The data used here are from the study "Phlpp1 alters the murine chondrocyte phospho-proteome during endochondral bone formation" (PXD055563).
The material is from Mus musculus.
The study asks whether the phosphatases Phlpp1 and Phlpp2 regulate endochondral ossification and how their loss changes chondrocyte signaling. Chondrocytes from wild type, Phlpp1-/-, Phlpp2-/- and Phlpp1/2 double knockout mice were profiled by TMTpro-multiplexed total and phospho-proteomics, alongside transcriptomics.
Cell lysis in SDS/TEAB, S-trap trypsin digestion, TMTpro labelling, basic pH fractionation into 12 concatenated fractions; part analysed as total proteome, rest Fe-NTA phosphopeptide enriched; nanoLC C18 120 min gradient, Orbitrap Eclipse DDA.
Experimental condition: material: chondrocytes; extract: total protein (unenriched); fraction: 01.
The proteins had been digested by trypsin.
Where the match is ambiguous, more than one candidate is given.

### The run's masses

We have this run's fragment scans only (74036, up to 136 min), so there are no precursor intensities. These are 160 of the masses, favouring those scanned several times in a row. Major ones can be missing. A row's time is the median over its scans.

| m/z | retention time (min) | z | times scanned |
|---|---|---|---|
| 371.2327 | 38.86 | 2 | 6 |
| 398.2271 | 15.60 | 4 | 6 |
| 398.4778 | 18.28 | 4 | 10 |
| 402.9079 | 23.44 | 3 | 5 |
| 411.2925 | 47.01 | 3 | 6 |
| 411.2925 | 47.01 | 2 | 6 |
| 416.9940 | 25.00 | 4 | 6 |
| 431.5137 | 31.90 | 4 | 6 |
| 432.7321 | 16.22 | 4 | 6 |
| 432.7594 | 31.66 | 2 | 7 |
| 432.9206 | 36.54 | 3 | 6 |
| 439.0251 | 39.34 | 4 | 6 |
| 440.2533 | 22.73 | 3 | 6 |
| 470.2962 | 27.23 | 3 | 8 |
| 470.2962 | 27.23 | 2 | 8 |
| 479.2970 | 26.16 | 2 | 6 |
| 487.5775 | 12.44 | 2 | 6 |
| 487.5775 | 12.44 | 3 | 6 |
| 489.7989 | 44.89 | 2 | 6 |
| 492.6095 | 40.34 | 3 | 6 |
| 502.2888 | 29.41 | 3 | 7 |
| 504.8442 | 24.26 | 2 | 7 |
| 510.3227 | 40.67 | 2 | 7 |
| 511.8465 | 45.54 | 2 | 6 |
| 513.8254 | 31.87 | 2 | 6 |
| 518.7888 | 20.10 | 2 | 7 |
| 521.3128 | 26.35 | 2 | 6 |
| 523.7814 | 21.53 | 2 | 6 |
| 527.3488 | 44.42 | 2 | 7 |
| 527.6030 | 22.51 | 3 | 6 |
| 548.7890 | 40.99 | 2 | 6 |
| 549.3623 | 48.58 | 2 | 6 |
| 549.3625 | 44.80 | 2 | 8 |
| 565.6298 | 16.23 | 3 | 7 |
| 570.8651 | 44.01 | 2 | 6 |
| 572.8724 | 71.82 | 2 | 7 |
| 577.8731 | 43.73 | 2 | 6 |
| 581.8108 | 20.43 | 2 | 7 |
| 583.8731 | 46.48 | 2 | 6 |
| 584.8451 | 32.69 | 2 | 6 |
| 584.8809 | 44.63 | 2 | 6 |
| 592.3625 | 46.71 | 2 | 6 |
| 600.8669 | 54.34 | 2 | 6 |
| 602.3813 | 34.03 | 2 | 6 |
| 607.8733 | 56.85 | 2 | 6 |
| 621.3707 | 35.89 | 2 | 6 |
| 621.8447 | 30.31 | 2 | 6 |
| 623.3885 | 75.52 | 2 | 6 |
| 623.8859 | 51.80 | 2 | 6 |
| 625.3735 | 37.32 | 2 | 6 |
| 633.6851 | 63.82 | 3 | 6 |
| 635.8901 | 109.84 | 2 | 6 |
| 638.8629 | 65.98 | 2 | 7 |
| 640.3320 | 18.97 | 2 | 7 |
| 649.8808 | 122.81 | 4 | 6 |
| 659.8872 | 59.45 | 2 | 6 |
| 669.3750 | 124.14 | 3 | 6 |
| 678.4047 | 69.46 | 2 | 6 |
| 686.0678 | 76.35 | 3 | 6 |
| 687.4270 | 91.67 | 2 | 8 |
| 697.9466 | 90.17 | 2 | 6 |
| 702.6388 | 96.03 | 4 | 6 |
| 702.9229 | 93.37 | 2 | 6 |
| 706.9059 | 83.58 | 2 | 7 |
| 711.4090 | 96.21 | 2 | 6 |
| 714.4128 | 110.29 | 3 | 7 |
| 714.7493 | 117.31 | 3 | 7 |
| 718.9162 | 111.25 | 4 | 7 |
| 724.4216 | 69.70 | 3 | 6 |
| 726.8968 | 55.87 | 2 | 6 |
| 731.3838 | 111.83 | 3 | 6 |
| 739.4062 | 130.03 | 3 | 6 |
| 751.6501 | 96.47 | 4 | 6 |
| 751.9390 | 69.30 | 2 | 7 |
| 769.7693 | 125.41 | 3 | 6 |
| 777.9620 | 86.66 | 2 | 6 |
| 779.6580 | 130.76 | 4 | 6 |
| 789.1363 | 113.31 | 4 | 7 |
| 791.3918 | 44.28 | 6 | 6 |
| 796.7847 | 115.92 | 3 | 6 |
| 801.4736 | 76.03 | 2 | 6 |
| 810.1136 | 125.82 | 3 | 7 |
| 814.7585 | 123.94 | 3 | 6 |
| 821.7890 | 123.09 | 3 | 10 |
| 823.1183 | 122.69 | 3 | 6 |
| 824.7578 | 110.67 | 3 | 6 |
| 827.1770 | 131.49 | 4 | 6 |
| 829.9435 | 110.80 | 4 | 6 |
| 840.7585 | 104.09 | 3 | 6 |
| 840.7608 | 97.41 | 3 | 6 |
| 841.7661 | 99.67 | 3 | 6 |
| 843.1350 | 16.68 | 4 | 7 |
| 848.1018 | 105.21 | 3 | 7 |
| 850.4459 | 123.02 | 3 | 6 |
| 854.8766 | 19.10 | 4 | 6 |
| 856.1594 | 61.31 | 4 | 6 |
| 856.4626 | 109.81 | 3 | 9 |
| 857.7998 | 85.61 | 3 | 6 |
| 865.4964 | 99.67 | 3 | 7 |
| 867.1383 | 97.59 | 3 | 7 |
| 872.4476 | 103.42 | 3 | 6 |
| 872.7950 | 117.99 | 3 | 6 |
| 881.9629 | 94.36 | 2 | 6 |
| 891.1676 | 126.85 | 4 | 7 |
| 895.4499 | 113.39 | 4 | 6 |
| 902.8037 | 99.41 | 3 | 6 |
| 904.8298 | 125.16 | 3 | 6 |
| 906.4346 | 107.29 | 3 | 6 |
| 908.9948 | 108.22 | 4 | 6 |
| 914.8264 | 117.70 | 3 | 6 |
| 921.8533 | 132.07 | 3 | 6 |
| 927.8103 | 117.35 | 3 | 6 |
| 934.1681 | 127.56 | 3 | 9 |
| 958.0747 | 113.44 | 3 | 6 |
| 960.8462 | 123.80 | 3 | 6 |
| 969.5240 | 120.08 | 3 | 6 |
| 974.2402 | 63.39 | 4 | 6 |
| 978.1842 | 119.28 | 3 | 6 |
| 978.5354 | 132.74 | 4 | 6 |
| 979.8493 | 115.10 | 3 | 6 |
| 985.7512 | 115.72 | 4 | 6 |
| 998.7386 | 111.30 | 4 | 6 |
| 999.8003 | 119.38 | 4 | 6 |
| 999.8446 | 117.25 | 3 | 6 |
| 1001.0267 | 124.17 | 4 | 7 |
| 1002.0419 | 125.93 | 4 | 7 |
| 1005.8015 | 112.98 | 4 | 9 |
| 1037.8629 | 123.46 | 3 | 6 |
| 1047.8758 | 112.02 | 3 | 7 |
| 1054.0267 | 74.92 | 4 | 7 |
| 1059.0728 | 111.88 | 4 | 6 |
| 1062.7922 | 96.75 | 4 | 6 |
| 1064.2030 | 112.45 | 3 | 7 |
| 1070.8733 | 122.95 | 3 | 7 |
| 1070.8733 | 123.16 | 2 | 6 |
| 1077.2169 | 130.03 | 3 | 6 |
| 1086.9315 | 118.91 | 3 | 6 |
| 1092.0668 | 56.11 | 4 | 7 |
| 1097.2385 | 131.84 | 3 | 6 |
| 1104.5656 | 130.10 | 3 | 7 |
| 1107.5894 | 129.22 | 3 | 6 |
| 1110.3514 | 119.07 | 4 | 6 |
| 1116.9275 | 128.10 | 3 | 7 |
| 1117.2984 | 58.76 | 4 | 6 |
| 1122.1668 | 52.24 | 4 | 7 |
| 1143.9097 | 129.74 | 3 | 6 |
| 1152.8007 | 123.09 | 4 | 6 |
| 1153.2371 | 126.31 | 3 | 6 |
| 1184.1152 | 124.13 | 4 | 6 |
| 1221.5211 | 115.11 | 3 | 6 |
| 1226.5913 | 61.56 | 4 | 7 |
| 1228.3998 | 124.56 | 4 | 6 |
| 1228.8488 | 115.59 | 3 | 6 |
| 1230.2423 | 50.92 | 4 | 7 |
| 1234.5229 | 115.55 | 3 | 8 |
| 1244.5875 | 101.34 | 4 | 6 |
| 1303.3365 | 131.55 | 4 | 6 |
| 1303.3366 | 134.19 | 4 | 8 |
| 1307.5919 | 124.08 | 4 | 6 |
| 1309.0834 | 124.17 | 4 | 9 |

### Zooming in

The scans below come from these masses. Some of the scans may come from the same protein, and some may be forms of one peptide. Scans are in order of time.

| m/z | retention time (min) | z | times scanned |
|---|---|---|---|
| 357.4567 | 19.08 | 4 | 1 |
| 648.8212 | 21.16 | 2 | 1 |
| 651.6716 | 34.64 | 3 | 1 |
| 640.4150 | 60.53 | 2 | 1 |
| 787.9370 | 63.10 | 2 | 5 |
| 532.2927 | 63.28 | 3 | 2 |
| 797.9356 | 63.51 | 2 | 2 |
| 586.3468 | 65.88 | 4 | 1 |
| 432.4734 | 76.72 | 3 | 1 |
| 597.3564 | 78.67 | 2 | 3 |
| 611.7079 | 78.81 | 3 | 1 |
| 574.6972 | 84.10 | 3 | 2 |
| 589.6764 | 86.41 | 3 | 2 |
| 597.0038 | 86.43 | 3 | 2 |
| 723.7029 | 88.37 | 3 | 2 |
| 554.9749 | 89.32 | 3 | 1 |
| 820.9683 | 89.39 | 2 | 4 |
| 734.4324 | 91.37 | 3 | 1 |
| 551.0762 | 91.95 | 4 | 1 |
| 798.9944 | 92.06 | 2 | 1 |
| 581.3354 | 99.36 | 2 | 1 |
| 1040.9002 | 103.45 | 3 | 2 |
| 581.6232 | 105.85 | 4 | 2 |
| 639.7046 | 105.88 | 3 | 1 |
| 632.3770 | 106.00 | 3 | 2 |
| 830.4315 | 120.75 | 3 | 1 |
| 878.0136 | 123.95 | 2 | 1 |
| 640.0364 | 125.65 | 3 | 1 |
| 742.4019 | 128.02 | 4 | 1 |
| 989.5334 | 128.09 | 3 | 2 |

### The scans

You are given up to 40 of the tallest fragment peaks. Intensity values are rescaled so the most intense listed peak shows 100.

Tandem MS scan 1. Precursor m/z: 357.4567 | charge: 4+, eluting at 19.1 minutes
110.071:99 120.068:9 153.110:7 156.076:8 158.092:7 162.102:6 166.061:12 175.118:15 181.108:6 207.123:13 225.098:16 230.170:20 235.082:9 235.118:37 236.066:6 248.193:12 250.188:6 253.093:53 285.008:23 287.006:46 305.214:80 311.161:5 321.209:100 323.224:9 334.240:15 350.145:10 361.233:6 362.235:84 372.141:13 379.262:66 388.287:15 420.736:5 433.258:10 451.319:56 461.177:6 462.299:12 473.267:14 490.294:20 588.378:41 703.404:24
Peptide candidates:
1) [TMTpro]-GQPHDHK[TMTpro]: 99%
From: Probable JmjC domain-containing histone demethylation protein 2C (Jmjd1c, Q69ZK6)
Peak annotations: immonium H at 110.071 | b1 at 362.235 | tag ion at 305.214 | y1 at 451.319 | y2 at 588.378 | y3 at 703.404 | b2 at 490.294 | a1 at 334.240 | b2-NH3 at 473.267 | a2 at 462.299 | internal PHD at 350.145 | y4++ at 420.736

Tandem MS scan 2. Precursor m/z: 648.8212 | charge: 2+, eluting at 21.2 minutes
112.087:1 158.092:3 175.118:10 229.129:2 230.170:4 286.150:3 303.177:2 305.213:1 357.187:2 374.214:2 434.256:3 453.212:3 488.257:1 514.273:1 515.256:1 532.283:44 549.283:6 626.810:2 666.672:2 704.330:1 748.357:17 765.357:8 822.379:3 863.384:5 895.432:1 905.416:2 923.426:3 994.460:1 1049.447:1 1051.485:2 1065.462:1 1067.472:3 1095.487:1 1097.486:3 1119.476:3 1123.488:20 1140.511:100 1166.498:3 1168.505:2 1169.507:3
Peptide candidates:
1) [TMTpro]-EDTDGTAGAR: 99%
From: U7 snRNA-associated Sm-like protein LSm11 (Lsm11, Q8BUV6)
Peak annotations: y6 at 532.283 | y8 at 748.357 | y1 at 175.118 | b4 at 765.357 | b2 at 549.283 | y9 at 863.384 | y3-NH3 at 286.150 | b1 at 434.256 | b6 at 923.426 | y1-NH3 at 158.092 | b5 at 822.379 | y4 at 374.214 | y3 at 303.177 | b8 at 1051.485 | b6-H2O at 905.416 | y2-NH3 at 229.129 | y4-NH3 at 357.187 | y6-H2O at 514.273 | b7 at 994.460 | y6-NH3 at 515.256 | a6 at 895.432 | tag ion at 305.213 | immonium R-NH3 at 112.087

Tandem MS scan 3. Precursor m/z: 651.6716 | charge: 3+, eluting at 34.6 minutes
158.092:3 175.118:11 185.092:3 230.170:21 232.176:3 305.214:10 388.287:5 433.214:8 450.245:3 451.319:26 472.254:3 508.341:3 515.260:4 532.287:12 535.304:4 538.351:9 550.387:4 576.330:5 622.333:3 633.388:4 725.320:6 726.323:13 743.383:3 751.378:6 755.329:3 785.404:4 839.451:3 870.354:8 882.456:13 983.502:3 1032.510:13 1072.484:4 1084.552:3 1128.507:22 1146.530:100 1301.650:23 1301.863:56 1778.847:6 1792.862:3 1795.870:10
Peptide candidates:
1) [TMTpro]-TESETTTPGGRPPYR: 90%
From: Signal-induced proliferation-associated 1-like protein 3 (Sipa1l3, G3X9J0)
Peak annotations: y8-NH3 at 882.456 | y4 at 532.287 | y1 at 175.118 | tag ion at 305.214 | b4 at 751.378 | y4-NH3 at 515.260 | y7-NH3 at 785.404 | b2 at 535.304 | y8++ at 450.245 | y10-NH3 at 1084.552 | y1-NH3 at 158.092 | b3 at 622.333 | y9-NH3 at 983.502

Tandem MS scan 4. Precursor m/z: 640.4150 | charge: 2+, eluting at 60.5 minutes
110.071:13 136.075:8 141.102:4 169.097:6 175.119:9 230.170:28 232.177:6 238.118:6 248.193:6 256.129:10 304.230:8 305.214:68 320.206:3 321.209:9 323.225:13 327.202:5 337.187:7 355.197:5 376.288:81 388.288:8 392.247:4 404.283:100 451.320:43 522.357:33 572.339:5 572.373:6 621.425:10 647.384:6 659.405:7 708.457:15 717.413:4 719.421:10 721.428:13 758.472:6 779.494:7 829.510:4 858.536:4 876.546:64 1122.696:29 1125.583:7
Peptide candidates:
1) [TMTpro]-VPASVAK[TMTpro]: 99%
From: Mitochondrial antiviral-signaling protein (Mavs, Q8VCF0)
Peak annotations: b1 at 404.283 | a1 at 376.288 | tag ion at 305.214 | y6 at 876.546 | y1 at 451.320 | y2 at 522.357 | y4 at 708.457 | y3 at 621.425 | internal PAS at 256.129 | y5 at 779.494 | b4 at 659.405 | internal PA at 169.097 | b3 at 572.373 | internal PAS-H2O at 238.118 | b5 at 758.472 | internal PASV at 355.197 | internal PA-CO at 141.102 | y6-H2O at 858.536 | b6 at 829.510

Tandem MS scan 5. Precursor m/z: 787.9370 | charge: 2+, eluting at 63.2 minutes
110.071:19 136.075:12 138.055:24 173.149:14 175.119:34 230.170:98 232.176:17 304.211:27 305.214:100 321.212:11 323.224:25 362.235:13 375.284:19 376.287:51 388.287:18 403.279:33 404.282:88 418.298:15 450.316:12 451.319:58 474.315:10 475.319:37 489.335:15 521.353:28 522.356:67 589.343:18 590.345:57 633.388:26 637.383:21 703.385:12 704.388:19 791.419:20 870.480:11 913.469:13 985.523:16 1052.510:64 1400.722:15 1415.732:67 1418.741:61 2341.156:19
Peptide candidates:
1) [TMTpro]-VADNSFDAK[TMTpro]: 99%
From: Nucleolar and coiled-body phosphoprotein 1 (Nolc1, E9Q5C9)
Peak annotations: tag ion at 305.214 | b1 at 404.282 | y2 at 522.356 | y1 at 451.319 | b3 at 590.345 | a1 at 376.287 | b2 at 475.319 | y3 at 637.383 | b5 at 791.419 | b4 at 704.388 | y6 at 985.523

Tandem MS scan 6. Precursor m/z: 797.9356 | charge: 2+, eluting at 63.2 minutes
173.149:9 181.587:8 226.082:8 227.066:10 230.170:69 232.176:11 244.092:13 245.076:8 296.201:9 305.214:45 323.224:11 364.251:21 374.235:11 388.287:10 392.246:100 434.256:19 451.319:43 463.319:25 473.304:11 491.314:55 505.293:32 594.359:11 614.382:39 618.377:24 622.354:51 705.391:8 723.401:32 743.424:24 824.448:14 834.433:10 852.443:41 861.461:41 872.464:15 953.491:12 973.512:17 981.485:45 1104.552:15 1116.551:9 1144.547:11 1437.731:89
Peptide candidates:
1) [TMTpro]-SVMTEEYK[TMTpro]: 99%
From: Far upstream element-binding protein 1 (Fubp1, Q91WJ8)
Peak annotations: b1 at 392.246 | b2 at 491.314 | b3 at 622.354 | tag ion at 305.214 | b6 at 981.485 | y1 at 451.319 | b5 at 852.443 | y2 at 614.382 | b4 at 723.401 | a2 at 463.319 | y3 at 743.424 | a1 at 364.251 | y5 at 973.512 | y6 at 1104.552 | y4 at 872.464 | a5 at 824.448 | a6 at 953.491 | a3 at 594.359 | b2-H2O at 473.304 | b7 at 1144.547 | b5-H2O at 834.433 | a7 at 1116.551 | b4-H2O at 705.391

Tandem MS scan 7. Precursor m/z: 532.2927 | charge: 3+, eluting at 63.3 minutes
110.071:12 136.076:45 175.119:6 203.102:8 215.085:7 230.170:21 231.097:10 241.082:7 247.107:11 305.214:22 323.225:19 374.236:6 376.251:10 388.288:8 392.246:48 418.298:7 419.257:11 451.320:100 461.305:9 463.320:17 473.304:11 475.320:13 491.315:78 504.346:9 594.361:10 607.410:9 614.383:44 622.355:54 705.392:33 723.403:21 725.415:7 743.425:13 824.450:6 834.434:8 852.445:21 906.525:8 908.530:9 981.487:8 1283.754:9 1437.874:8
Same neutral mass as scan 6, at another charge and at about the same time. Shared peaks include that scan's b2, b3, b4, b5, b6, y1, y2 and y3.
Peptide candidates:
1) [TMTpro]-SVMTEEYK[TMTpro]: 99%
From: Far upstream element-binding protein 1 (Fubp1, Q91WJ8)
Peak annotations: y1 at 451.320 | b2 at 491.315 | b3 at 622.355 | b1 at 392.246 | immonium Y at 136.076 | y2 at 614.383 | b4-H2O at 705.392 | tag ion at 305.214 | b4 at 723.403 | b5 at 852.445 | a2 at 463.320 | y3 at 743.425 | b2-H2O at 473.304 | a3 at 594.361 | internal TE at 231.097 | b5-H2O at 834.434 | internal TE-CO at 203.102 | b6 at 981.487 | y3-H2O at 725.415 | a5 at 824.450

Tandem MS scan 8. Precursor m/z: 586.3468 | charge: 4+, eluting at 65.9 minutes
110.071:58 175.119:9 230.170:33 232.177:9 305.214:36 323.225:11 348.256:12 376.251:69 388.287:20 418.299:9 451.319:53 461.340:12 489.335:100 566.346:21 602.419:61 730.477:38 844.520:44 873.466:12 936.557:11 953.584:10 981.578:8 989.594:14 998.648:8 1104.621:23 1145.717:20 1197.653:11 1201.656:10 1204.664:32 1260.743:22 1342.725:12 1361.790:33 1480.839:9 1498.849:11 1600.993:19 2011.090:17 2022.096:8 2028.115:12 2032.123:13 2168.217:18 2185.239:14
Peptide candidates:
1) [TMTpro]-AILQNHTDFK[TMTpro]DK[TMTpro]: 99%
From: Histone-arginine methyltransferase CARM1 (Carm1, Q9WVG6)
Peak annotations: b2 at 489.335 | b1 at 376.251 | b3 at 602.419 | immonium H at 110.071 | y1 at 451.319 | b5 at 844.520 | b4 at 730.477 | tag ion at 305.214 | y6 at 1361.790 | y5 at 1260.743 | y2 at 566.346 | y4 at 1145.717 | a1 at 348.256 | a2 at 461.340 | y7 at 1498.849 | b8 at 1197.653 | a6 at 953.584 | y7-H2O at 1480.839 | b6 at 981.578 | y3 at 998.648

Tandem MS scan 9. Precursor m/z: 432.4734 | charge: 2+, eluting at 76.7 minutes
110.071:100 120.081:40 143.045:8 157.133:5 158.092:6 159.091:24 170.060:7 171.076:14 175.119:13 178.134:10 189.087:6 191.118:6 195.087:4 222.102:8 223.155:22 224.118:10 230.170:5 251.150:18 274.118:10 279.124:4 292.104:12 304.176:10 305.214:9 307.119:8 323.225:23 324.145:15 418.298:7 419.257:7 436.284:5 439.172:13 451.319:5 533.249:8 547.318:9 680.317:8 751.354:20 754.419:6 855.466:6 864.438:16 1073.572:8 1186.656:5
Peptide candidates: unassigned

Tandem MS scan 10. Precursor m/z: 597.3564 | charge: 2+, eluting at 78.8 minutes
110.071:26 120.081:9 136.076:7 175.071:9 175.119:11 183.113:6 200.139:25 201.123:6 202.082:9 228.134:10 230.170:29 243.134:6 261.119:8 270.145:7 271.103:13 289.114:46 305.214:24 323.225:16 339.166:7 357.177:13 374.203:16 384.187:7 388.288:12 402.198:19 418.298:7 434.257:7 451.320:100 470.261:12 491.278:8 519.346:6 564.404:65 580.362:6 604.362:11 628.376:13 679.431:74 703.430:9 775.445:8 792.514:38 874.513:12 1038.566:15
Peptide candidates:
1) SSNLLDLK[TMTpro]: 99%
From: Histone-arginine methyltransferase CARM1 (Carm1, Q9WVG6)
Peak annotations: y1 at 451.320 | y3 at 679.431 | y2 at 564.404 | b3 at 289.114 | y4 at 792.514 | internal NL-CO at 200.139 | tag ion at 305.214 | b4 at 402.198 | a4 at 374.203 | b3-H2O at 271.103 | internal NL at 228.134 | b2 at 175.071 | internal SN at 202.082 | a3 at 261.119 | b4-H2O at 384.187

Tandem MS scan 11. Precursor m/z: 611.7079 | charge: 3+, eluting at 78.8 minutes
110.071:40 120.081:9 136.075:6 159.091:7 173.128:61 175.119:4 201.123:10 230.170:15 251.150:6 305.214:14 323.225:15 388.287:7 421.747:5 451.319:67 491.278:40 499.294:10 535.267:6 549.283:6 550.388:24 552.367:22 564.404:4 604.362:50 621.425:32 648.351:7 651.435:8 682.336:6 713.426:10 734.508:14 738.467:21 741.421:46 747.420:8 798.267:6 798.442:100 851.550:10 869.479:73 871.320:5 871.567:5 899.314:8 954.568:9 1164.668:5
Peptide candidates:
1) [TMTpro]-ADLHGAIISVTK[TMTpro]: 99%
From: Ribonuclease P protein subunit p29 (Pop4, Q9CR08)
Peak annotations: b5 at 798.442 | b6 at 869.479 | y1 at 451.319 | internal IS-CO at 173.128 | b3 at 604.362 | b4 at 741.421 | immonium H at 110.071 | b2 at 491.278 | y2 at 552.367 | y4 at 738.467 | tag ion at 305.214 | y5 at 851.550 | internal IS at 201.123 | a4 at 713.426 | y3 at 651.435 | internal LH at 251.150 | b9-H2O at 1164.668

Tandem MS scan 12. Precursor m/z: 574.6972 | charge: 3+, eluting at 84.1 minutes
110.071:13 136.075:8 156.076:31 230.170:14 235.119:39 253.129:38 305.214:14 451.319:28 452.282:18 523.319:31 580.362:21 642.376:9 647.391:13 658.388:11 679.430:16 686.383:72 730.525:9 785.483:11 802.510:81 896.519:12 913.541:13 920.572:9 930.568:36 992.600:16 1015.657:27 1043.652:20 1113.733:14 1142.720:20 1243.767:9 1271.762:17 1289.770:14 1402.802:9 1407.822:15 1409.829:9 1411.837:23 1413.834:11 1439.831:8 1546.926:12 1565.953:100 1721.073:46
Peptide candidates:
1) [TMTpro]-RLLDQIVEK[TMTpro]: 99%
From: Far upstream element-binding protein 1 (Fubp1, Q91WJ8)
Peak annotations: b4 at 802.510 | b5 at 930.568 | y1 at 451.319 | a6 at 1015.657 | y2 at 580.362 | b6 at 1043.652 | b7 at 1142.720 | b8 at 1271.762 | y3 at 679.430 | tag ion at 305.214 | b5-NH3 at 913.541 | b4-NH3 at 785.483 | y8-H2O at 1243.767 | y5 at 920.572

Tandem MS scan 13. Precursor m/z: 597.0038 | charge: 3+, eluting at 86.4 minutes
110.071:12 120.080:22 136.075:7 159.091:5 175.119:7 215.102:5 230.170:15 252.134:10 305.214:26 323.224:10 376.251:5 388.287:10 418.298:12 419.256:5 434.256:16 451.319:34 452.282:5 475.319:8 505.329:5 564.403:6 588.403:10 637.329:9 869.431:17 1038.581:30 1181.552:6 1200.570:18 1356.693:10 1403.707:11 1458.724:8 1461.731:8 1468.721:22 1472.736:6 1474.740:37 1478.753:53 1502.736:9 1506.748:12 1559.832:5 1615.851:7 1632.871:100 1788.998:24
Peptide candidates: unassigned

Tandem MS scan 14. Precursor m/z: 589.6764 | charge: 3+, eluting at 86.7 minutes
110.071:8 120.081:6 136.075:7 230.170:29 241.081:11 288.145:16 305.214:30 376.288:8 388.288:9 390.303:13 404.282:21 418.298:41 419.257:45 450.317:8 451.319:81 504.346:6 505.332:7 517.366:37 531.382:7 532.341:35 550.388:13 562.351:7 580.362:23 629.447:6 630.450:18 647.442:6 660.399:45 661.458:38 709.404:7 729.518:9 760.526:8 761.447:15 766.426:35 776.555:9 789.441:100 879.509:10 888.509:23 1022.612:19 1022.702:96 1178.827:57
Peptide candidates:
1) [TMTpro]-NLQEVLGEEK[TMTpro]: 99%
From: Tyrosine--tRNA ligase, cytoplasmic (Yars1, Q91WQ3)
Peak annotations: b4 at 789.441 | y1 at 451.319 | b1 at 419.257 | b3 at 660.399 | y4 at 766.426 | b2 at 532.341 | tag ion at 305.214 | y2 at 580.362 | b5 at 888.509 | a4 at 761.447 | y5 at 879.509 | y2-H2O at 562.351 | y3 at 709.404 | a2 at 504.346

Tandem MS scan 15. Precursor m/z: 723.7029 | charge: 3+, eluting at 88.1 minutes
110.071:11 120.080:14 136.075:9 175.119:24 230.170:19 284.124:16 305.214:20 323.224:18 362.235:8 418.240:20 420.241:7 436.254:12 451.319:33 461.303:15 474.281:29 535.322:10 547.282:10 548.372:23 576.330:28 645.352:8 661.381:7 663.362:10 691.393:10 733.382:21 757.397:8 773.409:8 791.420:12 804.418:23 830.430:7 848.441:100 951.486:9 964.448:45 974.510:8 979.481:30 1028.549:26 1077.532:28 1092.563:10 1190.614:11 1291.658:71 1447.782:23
Peptide candidates:
1) [TMTpro]-GVDSQGMLLC[Carbamidomethyl]ASVEGVSR: 99%
From: Tyrosine--tRNA ligase, cytoplasmic (Yars1, Q91WQ3)
Peak annotations: b6 at 848.441 | y9 at 964.448 | b7 at 979.481 | b3 at 576.330 | y10 at 1077.532 | y1 at 175.119 | y8 at 804.418 | y7 at 733.382 | y4 at 418.240 | tag ion at 305.214 | b2 at 461.303 | b5 at 791.420 | y11 at 1190.614 | b4 at 663.362 | y5 at 547.282 | b8 at 1092.563 | a7 at 951.486 | b1 at 362.235 | b4-H2O at 645.352 | b5-H2O at 773.409 | b6-H2O at 830.430
Likely interfering peptide: [TMTpro]-DTGIPADIWR (2+, m/z 724.40): y3 at 474.281 | b4 at 691.393 | y6 at 757.397 | b7 at 974.510 | y9 at 1028.549

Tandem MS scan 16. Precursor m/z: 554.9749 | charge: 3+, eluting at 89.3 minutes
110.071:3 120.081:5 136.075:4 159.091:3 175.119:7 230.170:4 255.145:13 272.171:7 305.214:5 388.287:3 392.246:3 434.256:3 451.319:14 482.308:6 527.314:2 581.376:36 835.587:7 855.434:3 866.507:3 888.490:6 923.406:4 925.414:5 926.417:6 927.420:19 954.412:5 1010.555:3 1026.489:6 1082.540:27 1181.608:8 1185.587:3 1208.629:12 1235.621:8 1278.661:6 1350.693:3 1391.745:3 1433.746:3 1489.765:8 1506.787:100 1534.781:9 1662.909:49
Peptide candidates:
1) [TMTpro]-IGGNEGIDVPIPR with a sodium ion in place of a proton (+21.982 Da) (unlocalised): 90%
From: Far upstream element-binding protein 1 (Fubp1, Q91WJ8)
Peak annotations: parent at 1662.909 | y5 at 581.376 | b8 at 1082.540 | y2-NH3 at 255.145 | b9 at 1181.608 | y1 at 175.119 | y2 at 272.171 | y4 at 482.308 | b10 at 1278.661 | y8 at 888.490 | tag ion at 305.214 | b11 at 1391.745

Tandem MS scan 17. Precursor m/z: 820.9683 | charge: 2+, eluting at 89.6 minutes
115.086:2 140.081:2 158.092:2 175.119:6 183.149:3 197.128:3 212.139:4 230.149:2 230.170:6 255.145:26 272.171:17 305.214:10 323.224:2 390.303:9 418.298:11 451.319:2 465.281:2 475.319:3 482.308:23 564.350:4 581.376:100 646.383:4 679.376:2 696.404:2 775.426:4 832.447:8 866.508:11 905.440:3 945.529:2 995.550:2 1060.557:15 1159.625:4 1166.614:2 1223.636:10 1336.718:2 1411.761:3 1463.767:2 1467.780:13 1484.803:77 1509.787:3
Relative to scan 16, this peptide measures about 21.98 Da lighter. The peaks in common include that scan's y1, y2, y4 and y5. Moved by the same mass: that scan's b8 to 1060.557, b9 to 1159.625, y8 to 866.508.
Peptide candidates:
1) [TMTpro]-IGGNEGIDVPIPR: 99%
From: Far upstream element-binding protein 1 (Fubp1, Q91WJ8)
Peak annotations: y5 at 581.376 | y2-NH3 at 255.145 | y4 at 482.308 | y2 at 272.171 | b8 at 1060.557 | b1 at 418.298 | y8 at 866.508 | tag ion at 305.214 | y12 at 1223.636 | a1 at 390.303 | b6 at 832.447 | y1 at 175.119 | b5 at 775.426 | b4 at 646.383 | y5-NH3 at 564.350 | b9 at 1159.625 | b2 at 475.319 | internal VP at 197.128 | y1-NH3 at 158.092 | y11 at 1166.614 | y6 at 696.404 | y4-NH3 at 465.281 | y9 at 995.550 | y6-NH3 at 679.376 | b7 at 945.529

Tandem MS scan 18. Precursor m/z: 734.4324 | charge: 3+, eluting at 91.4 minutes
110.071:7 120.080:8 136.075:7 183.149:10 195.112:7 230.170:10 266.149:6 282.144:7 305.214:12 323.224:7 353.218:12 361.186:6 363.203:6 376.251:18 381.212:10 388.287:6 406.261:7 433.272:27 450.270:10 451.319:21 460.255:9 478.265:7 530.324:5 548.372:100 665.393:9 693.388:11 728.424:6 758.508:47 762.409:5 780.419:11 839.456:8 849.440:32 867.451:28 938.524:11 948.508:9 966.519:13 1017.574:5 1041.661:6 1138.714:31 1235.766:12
Peptide candidates:
1) [TMTpro]-AGPYSSVPPPSVPLPK[TMTpro]: 99%
From: Nucleolar and coiled-body phosphoprotein 1 (Nolc1, E9Q5C9)
Peak annotations: y2 at 548.372 | y4 at 758.508 | b6-H2O at 849.440 | y8 at 1138.714 | b6 at 867.451 | b2 at 433.272 | y1 at 451.319 | b1 at 376.251 | b7 at 966.519 | tag ion at 305.214 | y9 at 1235.766 | b5 at 780.419 | b4 at 693.388 | a7 at 938.524 | internal SVPP at 381.212 | a4 at 665.393 | b7-H2O at 948.508 | a6 at 839.456 | immonium Y at 136.075 | internal PPS at 282.144 | internal PPPSV at 478.265 | internal PP at 195.112 | parent-H2O+++ at 728.424 | y7 at 1041.661 | b5-H2O at 762.409 | b3 at 530.324

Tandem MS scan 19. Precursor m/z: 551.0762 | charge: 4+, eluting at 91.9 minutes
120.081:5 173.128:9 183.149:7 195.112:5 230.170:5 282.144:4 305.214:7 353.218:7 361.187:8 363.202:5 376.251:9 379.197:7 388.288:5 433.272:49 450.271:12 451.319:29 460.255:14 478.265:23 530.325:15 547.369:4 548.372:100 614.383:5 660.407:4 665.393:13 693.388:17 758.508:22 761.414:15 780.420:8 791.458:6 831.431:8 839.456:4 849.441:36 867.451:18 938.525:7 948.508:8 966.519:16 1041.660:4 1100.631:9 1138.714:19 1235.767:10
The same neutral mass as scan 18, in a different charge state. Shared peaks include that scan's b6, b7, y1, y2, y4, y7, y8 and y9.
Peptide candidates:
1) [TMTpro]-AGPYSSVPPPSVPLPK[TMTpro]: 99%
From: Nucleolar and coiled-body phosphoprotein 1 (Nolc1, E9Q5C9)
Peak annotations: y2 at 548.372 | b2 at 433.272 | b6-H2O at 849.441 | y1 at 451.319 | internal PPPSV at 478.265 | y4 at 758.508 | y8 at 1138.714 | b6 at 867.451 | b4 at 693.388 | b7 at 966.519 | b3 at 530.325 | a4 at 665.393 | y9 at 1235.767 | b1 at 376.251 | b5 at 780.420 | b7-H2O at 948.508 | tag ion at 305.214 | a7 at 938.525 | internal PPPS at 379.197 | internal PP at 195.112 | y7 at 1041.660 | internal PPS at 282.144 | a6 at 839.456

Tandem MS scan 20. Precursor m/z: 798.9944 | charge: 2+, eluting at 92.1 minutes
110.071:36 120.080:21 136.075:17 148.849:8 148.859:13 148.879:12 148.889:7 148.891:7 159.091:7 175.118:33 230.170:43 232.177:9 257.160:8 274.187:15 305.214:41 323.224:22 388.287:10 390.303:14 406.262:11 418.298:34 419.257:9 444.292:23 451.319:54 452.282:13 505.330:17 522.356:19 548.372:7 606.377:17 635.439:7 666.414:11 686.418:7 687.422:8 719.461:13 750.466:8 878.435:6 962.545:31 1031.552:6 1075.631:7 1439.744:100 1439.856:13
Peptide candidates:
1) [TMTpro]-LSTLQDIAK[TMTpro]: 99%
From: Nesprin-3 (Syne3, Q4FZC9)
Peak annotations: y1 at 451.319 | tag ion at 305.214 | b1 at 418.298 | b6 at 962.545 | y2 at 522.356 | b2 at 505.330 | b3 at 606.377 | a1 at 390.303 | b4 at 719.461 | y4 at 750.466 | y3 at 635.439 | b7 at 1075.631

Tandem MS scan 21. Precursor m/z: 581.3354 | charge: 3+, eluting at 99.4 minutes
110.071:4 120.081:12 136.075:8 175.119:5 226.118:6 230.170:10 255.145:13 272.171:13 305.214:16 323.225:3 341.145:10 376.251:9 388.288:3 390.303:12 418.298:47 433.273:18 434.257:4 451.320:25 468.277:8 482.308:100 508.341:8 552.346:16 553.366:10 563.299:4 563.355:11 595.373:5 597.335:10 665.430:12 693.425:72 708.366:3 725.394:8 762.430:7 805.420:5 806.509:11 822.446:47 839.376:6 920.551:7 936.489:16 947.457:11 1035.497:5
Peptide candidates:
1) [TMTpro]-AGFLINPQDPIPR: 99%
From: Nesprin-3 (Syne3, Q4FZC9)
Peak annotations: y4 at 482.308 | b4 at 693.425 | y7 at 822.446 | b2 at 433.273 | y8 at 936.489 | a3 at 552.346 | tag ion at 305.214 | y2-NH3 at 255.145 | y2 at 272.171 | immonium F at 120.081 | a4 at 665.430 | b5 at 806.509 | internal PQD at 341.145 | y5 at 597.335 | b1 at 376.251 | y6 at 725.394 | b6 at 920.551 | internal PQ at 226.118 | y1 at 175.119 | y7-NH3 at 805.420 | y6-NH3 at 708.366

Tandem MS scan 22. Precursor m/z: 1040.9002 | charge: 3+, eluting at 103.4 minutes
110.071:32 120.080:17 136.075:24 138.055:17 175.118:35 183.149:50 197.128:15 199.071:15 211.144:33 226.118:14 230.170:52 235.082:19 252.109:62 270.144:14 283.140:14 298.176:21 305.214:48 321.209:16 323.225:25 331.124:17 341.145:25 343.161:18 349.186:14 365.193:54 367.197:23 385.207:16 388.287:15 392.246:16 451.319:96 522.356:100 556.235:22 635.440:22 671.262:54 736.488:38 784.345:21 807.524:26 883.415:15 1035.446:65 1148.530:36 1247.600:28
Peptide candidates:
1) NHLPQDSQDLVLGGDVPISSIQATIAK[TMTpro]: 90%
From: Tyrosine-protein phosphatase non-receptor type 23 (Ptpn23, Q6PB44)
Peak annotations: y2 at 522.356 | y1 at 451.319 | b9 at 1035.446 | b2 at 252.109 | internal PQDSQD at 671.262 | b3 at 365.193 | internal LP-CO at 183.149 | tag ion at 305.214 | y4 at 736.488 | b10 at 1148.530 | internal LP at 211.144 | immonium H at 110.071 | b11 at 1247.600 | y5 at 807.524 | internal PQD at 341.145 | internal PQDSQ at 556.235 | y3 at 635.440 | internal PIS at 298.176 | b2-NH3 at 235.082 | internal LGGD at 343.161 | internal QDS at 331.124 | internal PISS at 385.207 | internal VP at 197.128 | internal PQ at 226.118

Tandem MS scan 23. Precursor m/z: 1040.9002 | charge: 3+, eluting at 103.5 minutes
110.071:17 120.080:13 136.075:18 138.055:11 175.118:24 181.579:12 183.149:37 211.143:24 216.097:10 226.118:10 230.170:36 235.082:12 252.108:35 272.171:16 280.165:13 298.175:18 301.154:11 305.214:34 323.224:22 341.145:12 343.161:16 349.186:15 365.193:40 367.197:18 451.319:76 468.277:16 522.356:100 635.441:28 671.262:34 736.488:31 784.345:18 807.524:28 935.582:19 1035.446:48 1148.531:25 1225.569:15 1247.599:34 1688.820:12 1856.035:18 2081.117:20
The same precursor as scan 22 and at about the same time. Recurring here: that scan's b9, b10, b11, y1, y2, y3, y4 and y5.
Peptide candidates:
1) NHLPQDSQDLVLGGDVPISSIQATIAK[TMTpro]: 90%
From: Tyrosine-protein phosphatase non-receptor type 23 (Ptpn23, Q6PB44)
Peak annotations: y2 at 522.356 | y1 at 451.319 | b9 at 1035.446 | b3 at 365.193 | internal LP-CO at 183.149 | b2 at 252.108 | internal PQDSQD at 671.262 | tag ion at 305.214 | b11 at 1247.599 | y4 at 736.488 | y5 at 807.524 | y3 at 635.441 | b10 at 1148.531 | internal LP at 211.143 | y6 at 935.582 | internal PIS at 298.175 | immonium H at 110.071 | internal LGGD at 343.161 | internal PIS-H2O at 280.165 | internal PQD at 341.145 | b2-NH3 at 235.082 | b16 at 1688.820 | internal SQ at 216.097 | internal PQ at 226.118

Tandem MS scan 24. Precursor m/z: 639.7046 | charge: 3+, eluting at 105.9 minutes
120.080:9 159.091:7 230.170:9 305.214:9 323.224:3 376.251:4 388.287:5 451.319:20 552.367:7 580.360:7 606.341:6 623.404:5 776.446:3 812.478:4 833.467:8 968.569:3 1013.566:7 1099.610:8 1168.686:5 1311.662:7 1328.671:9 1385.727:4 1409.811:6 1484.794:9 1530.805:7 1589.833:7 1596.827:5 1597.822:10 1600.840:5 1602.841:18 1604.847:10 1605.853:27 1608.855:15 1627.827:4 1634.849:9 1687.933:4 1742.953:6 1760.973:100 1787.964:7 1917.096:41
Peptide candidates:
1) [TMTpro]-AMLESIGVPLEK[TMTpro] with a sodium ion in place of a proton (+21.982 Da); the site is not settled: 40%
From: Tyrosine--tRNA ligase, cytoplasmic (Yars1, Q91WQ3), if the peptide is right
Peak annotations: parent at 1917.096 | y1 at 451.319 | tag ion at 305.214 | y8 at 1168.686 | y4 at 812.478 | b1 at 376.251 | y6 at 968.569

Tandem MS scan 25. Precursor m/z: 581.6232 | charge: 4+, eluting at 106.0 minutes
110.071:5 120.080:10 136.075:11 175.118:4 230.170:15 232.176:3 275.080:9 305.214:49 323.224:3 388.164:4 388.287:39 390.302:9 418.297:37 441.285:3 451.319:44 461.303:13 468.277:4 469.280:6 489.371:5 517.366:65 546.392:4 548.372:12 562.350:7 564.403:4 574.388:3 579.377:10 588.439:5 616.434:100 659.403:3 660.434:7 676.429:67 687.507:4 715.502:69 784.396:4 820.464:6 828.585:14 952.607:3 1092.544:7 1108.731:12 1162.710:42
Peptide candidates:
1) [TMTpro]-LVVVLC[Carbamidomethyl]NLK[TMTpro]PQK[TMTpro]: 99%
From: Tyrosine--tRNA ligase, cytoplasmic (Yars1, Q91WQ3)
Peak annotations: b3 at 616.434 | b4 at 715.502 | y3 at 676.429 | b2 at 517.366 | tag ion at 305.214 | y1 at 451.319 | b1 at 418.297 | b5 at 828.585 | y4 at 1108.731 | y2 at 579.377 | a1 at 390.302 | internal C[Carbamidomethyl]N at 275.080 | internal NLK[TMTpro] at 660.434 | y2-NH3 at 562.350 | internal C[Carbamidomethyl]NLK[TMTpro] at 820.464 | a3 at 588.439 | a2 at 489.371 | internal LC[Carbamidomethyl]N at 388.164 | internal LK[TMTpro] at 546.392 | a4 at 687.507 | y3-NH3 at 659.403

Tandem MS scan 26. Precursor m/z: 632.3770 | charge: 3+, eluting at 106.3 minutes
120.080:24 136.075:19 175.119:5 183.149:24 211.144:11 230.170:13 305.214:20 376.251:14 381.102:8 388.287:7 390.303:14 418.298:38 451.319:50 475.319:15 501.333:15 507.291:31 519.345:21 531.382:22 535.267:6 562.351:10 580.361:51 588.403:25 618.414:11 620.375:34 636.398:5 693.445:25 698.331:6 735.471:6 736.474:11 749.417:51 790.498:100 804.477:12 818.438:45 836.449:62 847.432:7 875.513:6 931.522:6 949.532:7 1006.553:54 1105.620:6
Peptide candidates:
1) [TMTpro]-AMLESIGVPLEK[TMTpro]: 99%
From: Tyrosine--tRNA ligase, cytoplasmic (Yars1, Q91WQ3)
Peak annotations: y4 at 790.498 | b5 at 836.449 | b7 at 1006.553 | y2 at 580.361 | b4 at 749.417 | y1 at 451.319 | b5-H2O at 818.438 | b3 at 620.375 | b2 at 507.291 | y3 at 693.445 | internal PL-CO at 183.149 | tag ion at 305.214 | b1 at 376.251 | internal PL at 211.144 | y2-H2O at 562.351 | b6 at 949.532 | b6-H2O at 931.522 | b8 at 1105.620

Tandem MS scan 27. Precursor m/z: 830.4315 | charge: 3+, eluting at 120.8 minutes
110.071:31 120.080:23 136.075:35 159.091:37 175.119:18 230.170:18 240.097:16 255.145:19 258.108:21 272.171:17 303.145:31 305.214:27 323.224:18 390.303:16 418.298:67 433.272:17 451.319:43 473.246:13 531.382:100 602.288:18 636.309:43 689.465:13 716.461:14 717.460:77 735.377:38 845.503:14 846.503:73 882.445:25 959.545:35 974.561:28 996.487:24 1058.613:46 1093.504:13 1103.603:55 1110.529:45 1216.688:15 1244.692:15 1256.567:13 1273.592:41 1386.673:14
Peptide candidates:
1) [TMTpro]-LLWEQELYNNFVYNSPR: 99%
From: Actin nucleation-promoting factor WASL (Wasl, Q91YD9)
Peak annotations: b2 at 531.382 | b3 at 717.460 | b4 at 846.503 | b1 at 418.298 | b6 at 1103.603 | y9 at 1110.529 | y5 at 636.309 | y10 at 1273.592 | y6 at 735.377 | immonium W at 159.091 | immonium Y at 136.075 | b5 at 974.561 | tag ion at 305.214 | y7 at 882.445 | y8 at 996.487 | immonium F at 120.080 | internal EQ at 258.108 | y2-NH3 at 255.145 | y1 at 175.119 | y2 at 272.171 | internal EQ-H2O at 240.097 | a1 at 390.303 | b7 at 1216.688 | y11 at 1386.673 | y10-NH3 at 1256.567 | y9-NH3 at 1093.504 | y4 at 473.246 | a3 at 689.465

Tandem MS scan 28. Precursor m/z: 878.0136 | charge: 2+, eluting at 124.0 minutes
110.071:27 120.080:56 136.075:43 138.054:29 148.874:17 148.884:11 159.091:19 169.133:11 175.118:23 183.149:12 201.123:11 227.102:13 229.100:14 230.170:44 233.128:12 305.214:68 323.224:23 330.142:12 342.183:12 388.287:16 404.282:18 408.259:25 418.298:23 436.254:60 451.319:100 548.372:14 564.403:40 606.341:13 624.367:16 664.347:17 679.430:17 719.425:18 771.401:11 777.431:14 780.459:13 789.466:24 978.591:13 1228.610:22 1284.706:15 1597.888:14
Peptide candidates:
1) [TMTpro]-MPMIWLDLK[TMTpro]: 99%
From: Tyrosine-protein phosphatase non-receptor type 23 (Ptpn23, Q6PB44)
Peak annotations: y1 at 451.319 | tag ion at 305.214 | b1 at 436.254 | y2 at 564.403 | a1 at 408.259 | immonium W at 159.091 | b3 at 664.347 | y3 at 679.430 | b4 at 777.431 | y5 at 978.591 | internal PMI at 342.183

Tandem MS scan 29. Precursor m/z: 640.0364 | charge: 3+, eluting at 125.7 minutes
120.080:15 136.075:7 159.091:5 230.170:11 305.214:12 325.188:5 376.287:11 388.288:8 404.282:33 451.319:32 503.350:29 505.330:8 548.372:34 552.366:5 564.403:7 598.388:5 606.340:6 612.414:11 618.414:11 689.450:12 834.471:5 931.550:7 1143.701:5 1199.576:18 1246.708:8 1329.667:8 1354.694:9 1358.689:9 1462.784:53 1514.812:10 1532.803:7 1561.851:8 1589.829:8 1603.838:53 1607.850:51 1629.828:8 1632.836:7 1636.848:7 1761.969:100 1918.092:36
Peptide candidates: unassigned

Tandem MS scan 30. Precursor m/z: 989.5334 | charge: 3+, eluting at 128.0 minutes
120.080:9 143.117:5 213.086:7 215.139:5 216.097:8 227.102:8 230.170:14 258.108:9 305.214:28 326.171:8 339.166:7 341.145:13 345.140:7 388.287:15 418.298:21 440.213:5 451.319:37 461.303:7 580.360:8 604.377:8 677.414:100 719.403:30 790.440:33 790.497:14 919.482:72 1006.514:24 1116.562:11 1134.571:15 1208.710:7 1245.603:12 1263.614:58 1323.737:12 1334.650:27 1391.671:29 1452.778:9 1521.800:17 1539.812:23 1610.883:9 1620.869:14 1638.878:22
Peptide candidates:
1) [TMTpro]-LWDAESQEAGLETLLSEIPEK[TMTpro]: 99%
From: Nesprin-3 (Syne3, Q4FZC9)
Peak annotations: y3 at 677.414 | b5 at 919.482 | b8 at 1263.614 | y1 at 451.319 | b4 at 790.440 | b3 at 719.403 | b10 at 1391.671 | tag ion at 305.214 | b9 at 1334.650 | b6 at 1006.514 | b1 at 418.298 | b7 at 1134.571 | y4 at 790.497 | b8-H2O at 1245.603 | b7-H2O at 1116.562 | internal QE at 258.108 | internal SQ at 216.097 | y2 at 580.360 | b2 at 604.377 | internal PE at 227.102 | internal ESQ at 345.140 | internal TL at 215.139

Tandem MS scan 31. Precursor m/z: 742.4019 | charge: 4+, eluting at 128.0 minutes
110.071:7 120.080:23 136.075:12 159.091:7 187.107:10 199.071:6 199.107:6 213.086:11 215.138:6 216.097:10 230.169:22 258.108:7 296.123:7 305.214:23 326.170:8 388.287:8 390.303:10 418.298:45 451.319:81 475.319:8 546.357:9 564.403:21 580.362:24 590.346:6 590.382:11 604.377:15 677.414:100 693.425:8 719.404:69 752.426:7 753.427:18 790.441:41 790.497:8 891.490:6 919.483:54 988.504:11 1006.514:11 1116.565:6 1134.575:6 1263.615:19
Same neutral mass as scan 30, in a different charge state and at about the same time. Shared peaks include that scan's b5, b6, b7, b8, y1, y2, y3 and y4.
Peptide candidates:
1) [TMTpro]-LWDAESQEAGLETLLSEIPEK[TMTpro]: 99%
From: Nesprin-3 (Syne3, Q4FZC9)
Peak annotations: y3 at 677.414 | y1 at 451.319 | b3 at 719.404 | b5 at 919.483 | b1 at 418.298 | b4 at 790.441 | y2 at 580.362 | tag ion at 305.214 | b8 at 1263.615 | b2 at 604.377 | b6 at 1006.514 | b6-H2O at 988.504 | internal SQ at 216.097 | a1 at 390.303 | y4 at 790.497 | immonium W at 159.091 | internal QE at 258.108 | a5 at 891.490 | b7 at 1134.575 | b7-H2O at 1116.565 | internal TL at 215.138

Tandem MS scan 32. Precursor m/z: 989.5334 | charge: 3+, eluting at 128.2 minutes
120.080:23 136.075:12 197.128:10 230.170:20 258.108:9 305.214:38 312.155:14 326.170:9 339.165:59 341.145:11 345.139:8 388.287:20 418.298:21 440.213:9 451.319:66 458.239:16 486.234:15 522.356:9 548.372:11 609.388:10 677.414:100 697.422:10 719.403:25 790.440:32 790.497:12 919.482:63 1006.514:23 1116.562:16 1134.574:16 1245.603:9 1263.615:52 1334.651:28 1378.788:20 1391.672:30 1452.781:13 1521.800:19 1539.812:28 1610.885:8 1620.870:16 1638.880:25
Same precursor as scan 30 and at about the same time. The peaks in common include that scan's b6, b7, b8, b9, b10, y1, y3 and y4.
Peptide candidates:
1) [TMTpro]-LWDAESQEAGLETLLSEIPEK[TMTpro]: 99%
From: Nesprin-3 (Syne3, Q4FZC9)
Peak annotations: y3 at 677.414 | y1 at 451.319 | b5 at 919.482 | b8 at 1263.615 | tag ion at 305.214 | b4 at 790.440 | b10 at 1391.672 | b9 at 1334.651 | b3 at 719.403 | b6 at 1006.514 | b1 at 418.298 | b7 at 1134.574 | b7-H2O at 1116.562 | y4 at 790.497 | b8-H2O at 1245.603 | internal QE at 258.108 | internal ESQ at 345.139

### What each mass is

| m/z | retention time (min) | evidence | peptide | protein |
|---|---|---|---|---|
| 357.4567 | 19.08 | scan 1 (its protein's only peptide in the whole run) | [TMTpro]-GQPHDHK[TMTpro] | Jmjd1c (rests on one peptide) |
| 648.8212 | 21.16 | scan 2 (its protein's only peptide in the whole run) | [TMTpro]-EDTDGTAGAR | Lsm11 (rests on one peptide) |
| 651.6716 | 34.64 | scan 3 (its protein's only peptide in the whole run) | [TMTpro]-TESETTTPGGRPPYR | Sipa1l3 (rests on one peptide) |
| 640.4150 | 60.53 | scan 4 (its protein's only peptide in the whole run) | [TMTpro]-VPASVAK[TMTpro] | Mavs (rests on one peptide) |
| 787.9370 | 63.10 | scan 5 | [TMTpro]-VADNSFDAK[TMTpro] | Nolc1 |
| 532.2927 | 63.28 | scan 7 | [TMTpro]-SVMTEEYK[TMTpro] | Fubp1 |
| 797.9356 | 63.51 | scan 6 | [TMTpro]-SVMTEEYK[TMTpro] | Fubp1 |
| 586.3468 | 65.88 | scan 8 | [TMTpro]-AILQNHTDFK[TMTpro]DK[TMTpro] | Carm1 |
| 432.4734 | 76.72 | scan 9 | unassigned | - |
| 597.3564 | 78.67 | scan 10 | SSNLLDLK[TMTpro] | Carm1 |
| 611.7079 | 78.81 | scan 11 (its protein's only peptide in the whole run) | [TMTpro]-ADLHGAIISVTK[TMTpro] | Pop4 (rests on one peptide) |
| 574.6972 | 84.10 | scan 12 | [TMTpro]-RLLDQIVEK[TMTpro] | Fubp1 |
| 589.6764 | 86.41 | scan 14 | [TMTpro]-NLQEVLGEEK[TMTpro] | Yars1 |
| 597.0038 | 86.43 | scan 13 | unassigned | - |
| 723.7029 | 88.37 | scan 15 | [TMTpro]-GVDSQGMLLC[Carbamidomethyl]ASVEGVSR | Yars1 |
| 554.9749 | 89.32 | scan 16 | [TMTpro]-IGGNEGIDVPIPR + a sodium ion in place of a proton (+21.982 Da) (site open) | Fubp1 |
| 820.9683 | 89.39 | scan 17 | [TMTpro]-IGGNEGIDVPIPR | Fubp1 |
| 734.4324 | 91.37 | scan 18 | [TMTpro]-AGPYSSVPPPSVPLPK[TMTpro] | Nolc1 |
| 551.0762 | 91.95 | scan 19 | [TMTpro]-AGPYSSVPPPSVPLPK[TMTpro] | Nolc1 |
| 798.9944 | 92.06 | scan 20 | [TMTpro]-LSTLQDIAK[TMTpro] | Syne3 |
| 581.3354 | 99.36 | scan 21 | [TMTpro]-AGFLINPQDPIPR | Syne3 |
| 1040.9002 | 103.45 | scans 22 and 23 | NHLPQDSQDLVLGGDVPISSIQATIAK[TMTpro] | Ptpn23 |
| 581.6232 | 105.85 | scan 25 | [TMTpro]-LVVVLC[Carbamidomethyl]NLK[TMTpro]PQK[TMTpro] | Yars1 |
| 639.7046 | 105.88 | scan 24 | [TMTpro]-AMLESIGVPLEK[TMTpro], carrying a sodium ion in place of a proton (+21.982 Da) at an undetermined site (only a guess) | Yars1, if the peptide is right |
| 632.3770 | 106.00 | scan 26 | [TMTpro]-AMLESIGVPLEK[TMTpro] | Yars1 |
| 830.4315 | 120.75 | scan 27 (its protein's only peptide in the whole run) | [TMTpro]-LLWEQELYNNFVYNSPR | Wasl (rests on one peptide) |
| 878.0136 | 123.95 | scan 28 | [TMTpro]-MPMIWLDLK[TMTpro] | Ptpn23 |
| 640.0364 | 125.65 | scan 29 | unassigned | - |
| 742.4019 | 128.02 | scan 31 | [TMTpro]-LWDAESQEAGLETLLSEIPEK[TMTpro] | Syne3 |
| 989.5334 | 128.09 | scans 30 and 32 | [TMTpro]-LWDAESQEAGLETLLSEIPEK[TMTpro] | Syne3 |

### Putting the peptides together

- Scans 5, 18 and 19: 2 peptides of Nucleolar and coiled-body phosphoprotein 1 (Nolc1, E9Q5C9). These scans cover residues 295-310 and 642-650 of its 702 residues.
- Scans 6, 7, 12, 16 and 17: 3 peptides of Far upstream element-binding protein 1 (Fubp1, Q91WJ8). These scans cover residues 95-102, 158-166 and 268-280 of its 651 residues.
- Scans 8 and 10: 2 peptides of Histone-arginine methyltransferase CARM1 (Carm1, Q9WVG6). These scans cover residues 176-187 and 464-471 of its 608 residues.
- Scans 14, 15, 25 and 26: 4 peptides of Tyrosine--tRNA ligase, cytoplasmic (Yars1, Q91WQ3). These scans cover residues 17-26, 103-114, 419-430 and 433-450 of its 528 residues. Scan 24 may belong here too.
- Scans 20, 21, 30, 31 and 32: 3 peptides of Nesprin-3 (Syne3, Q4FZC9). These scans cover residues 259-267, 679-699 and 775-787 of its 975 residues.
- Scans 22, 23 and 28: 2 peptides of Tyrosine-protein phosphatase non-receptor type 23 (Ptpn23, Q6PB44). These scans cover residues 7-15 and 1534-1560 of its 1692 residues.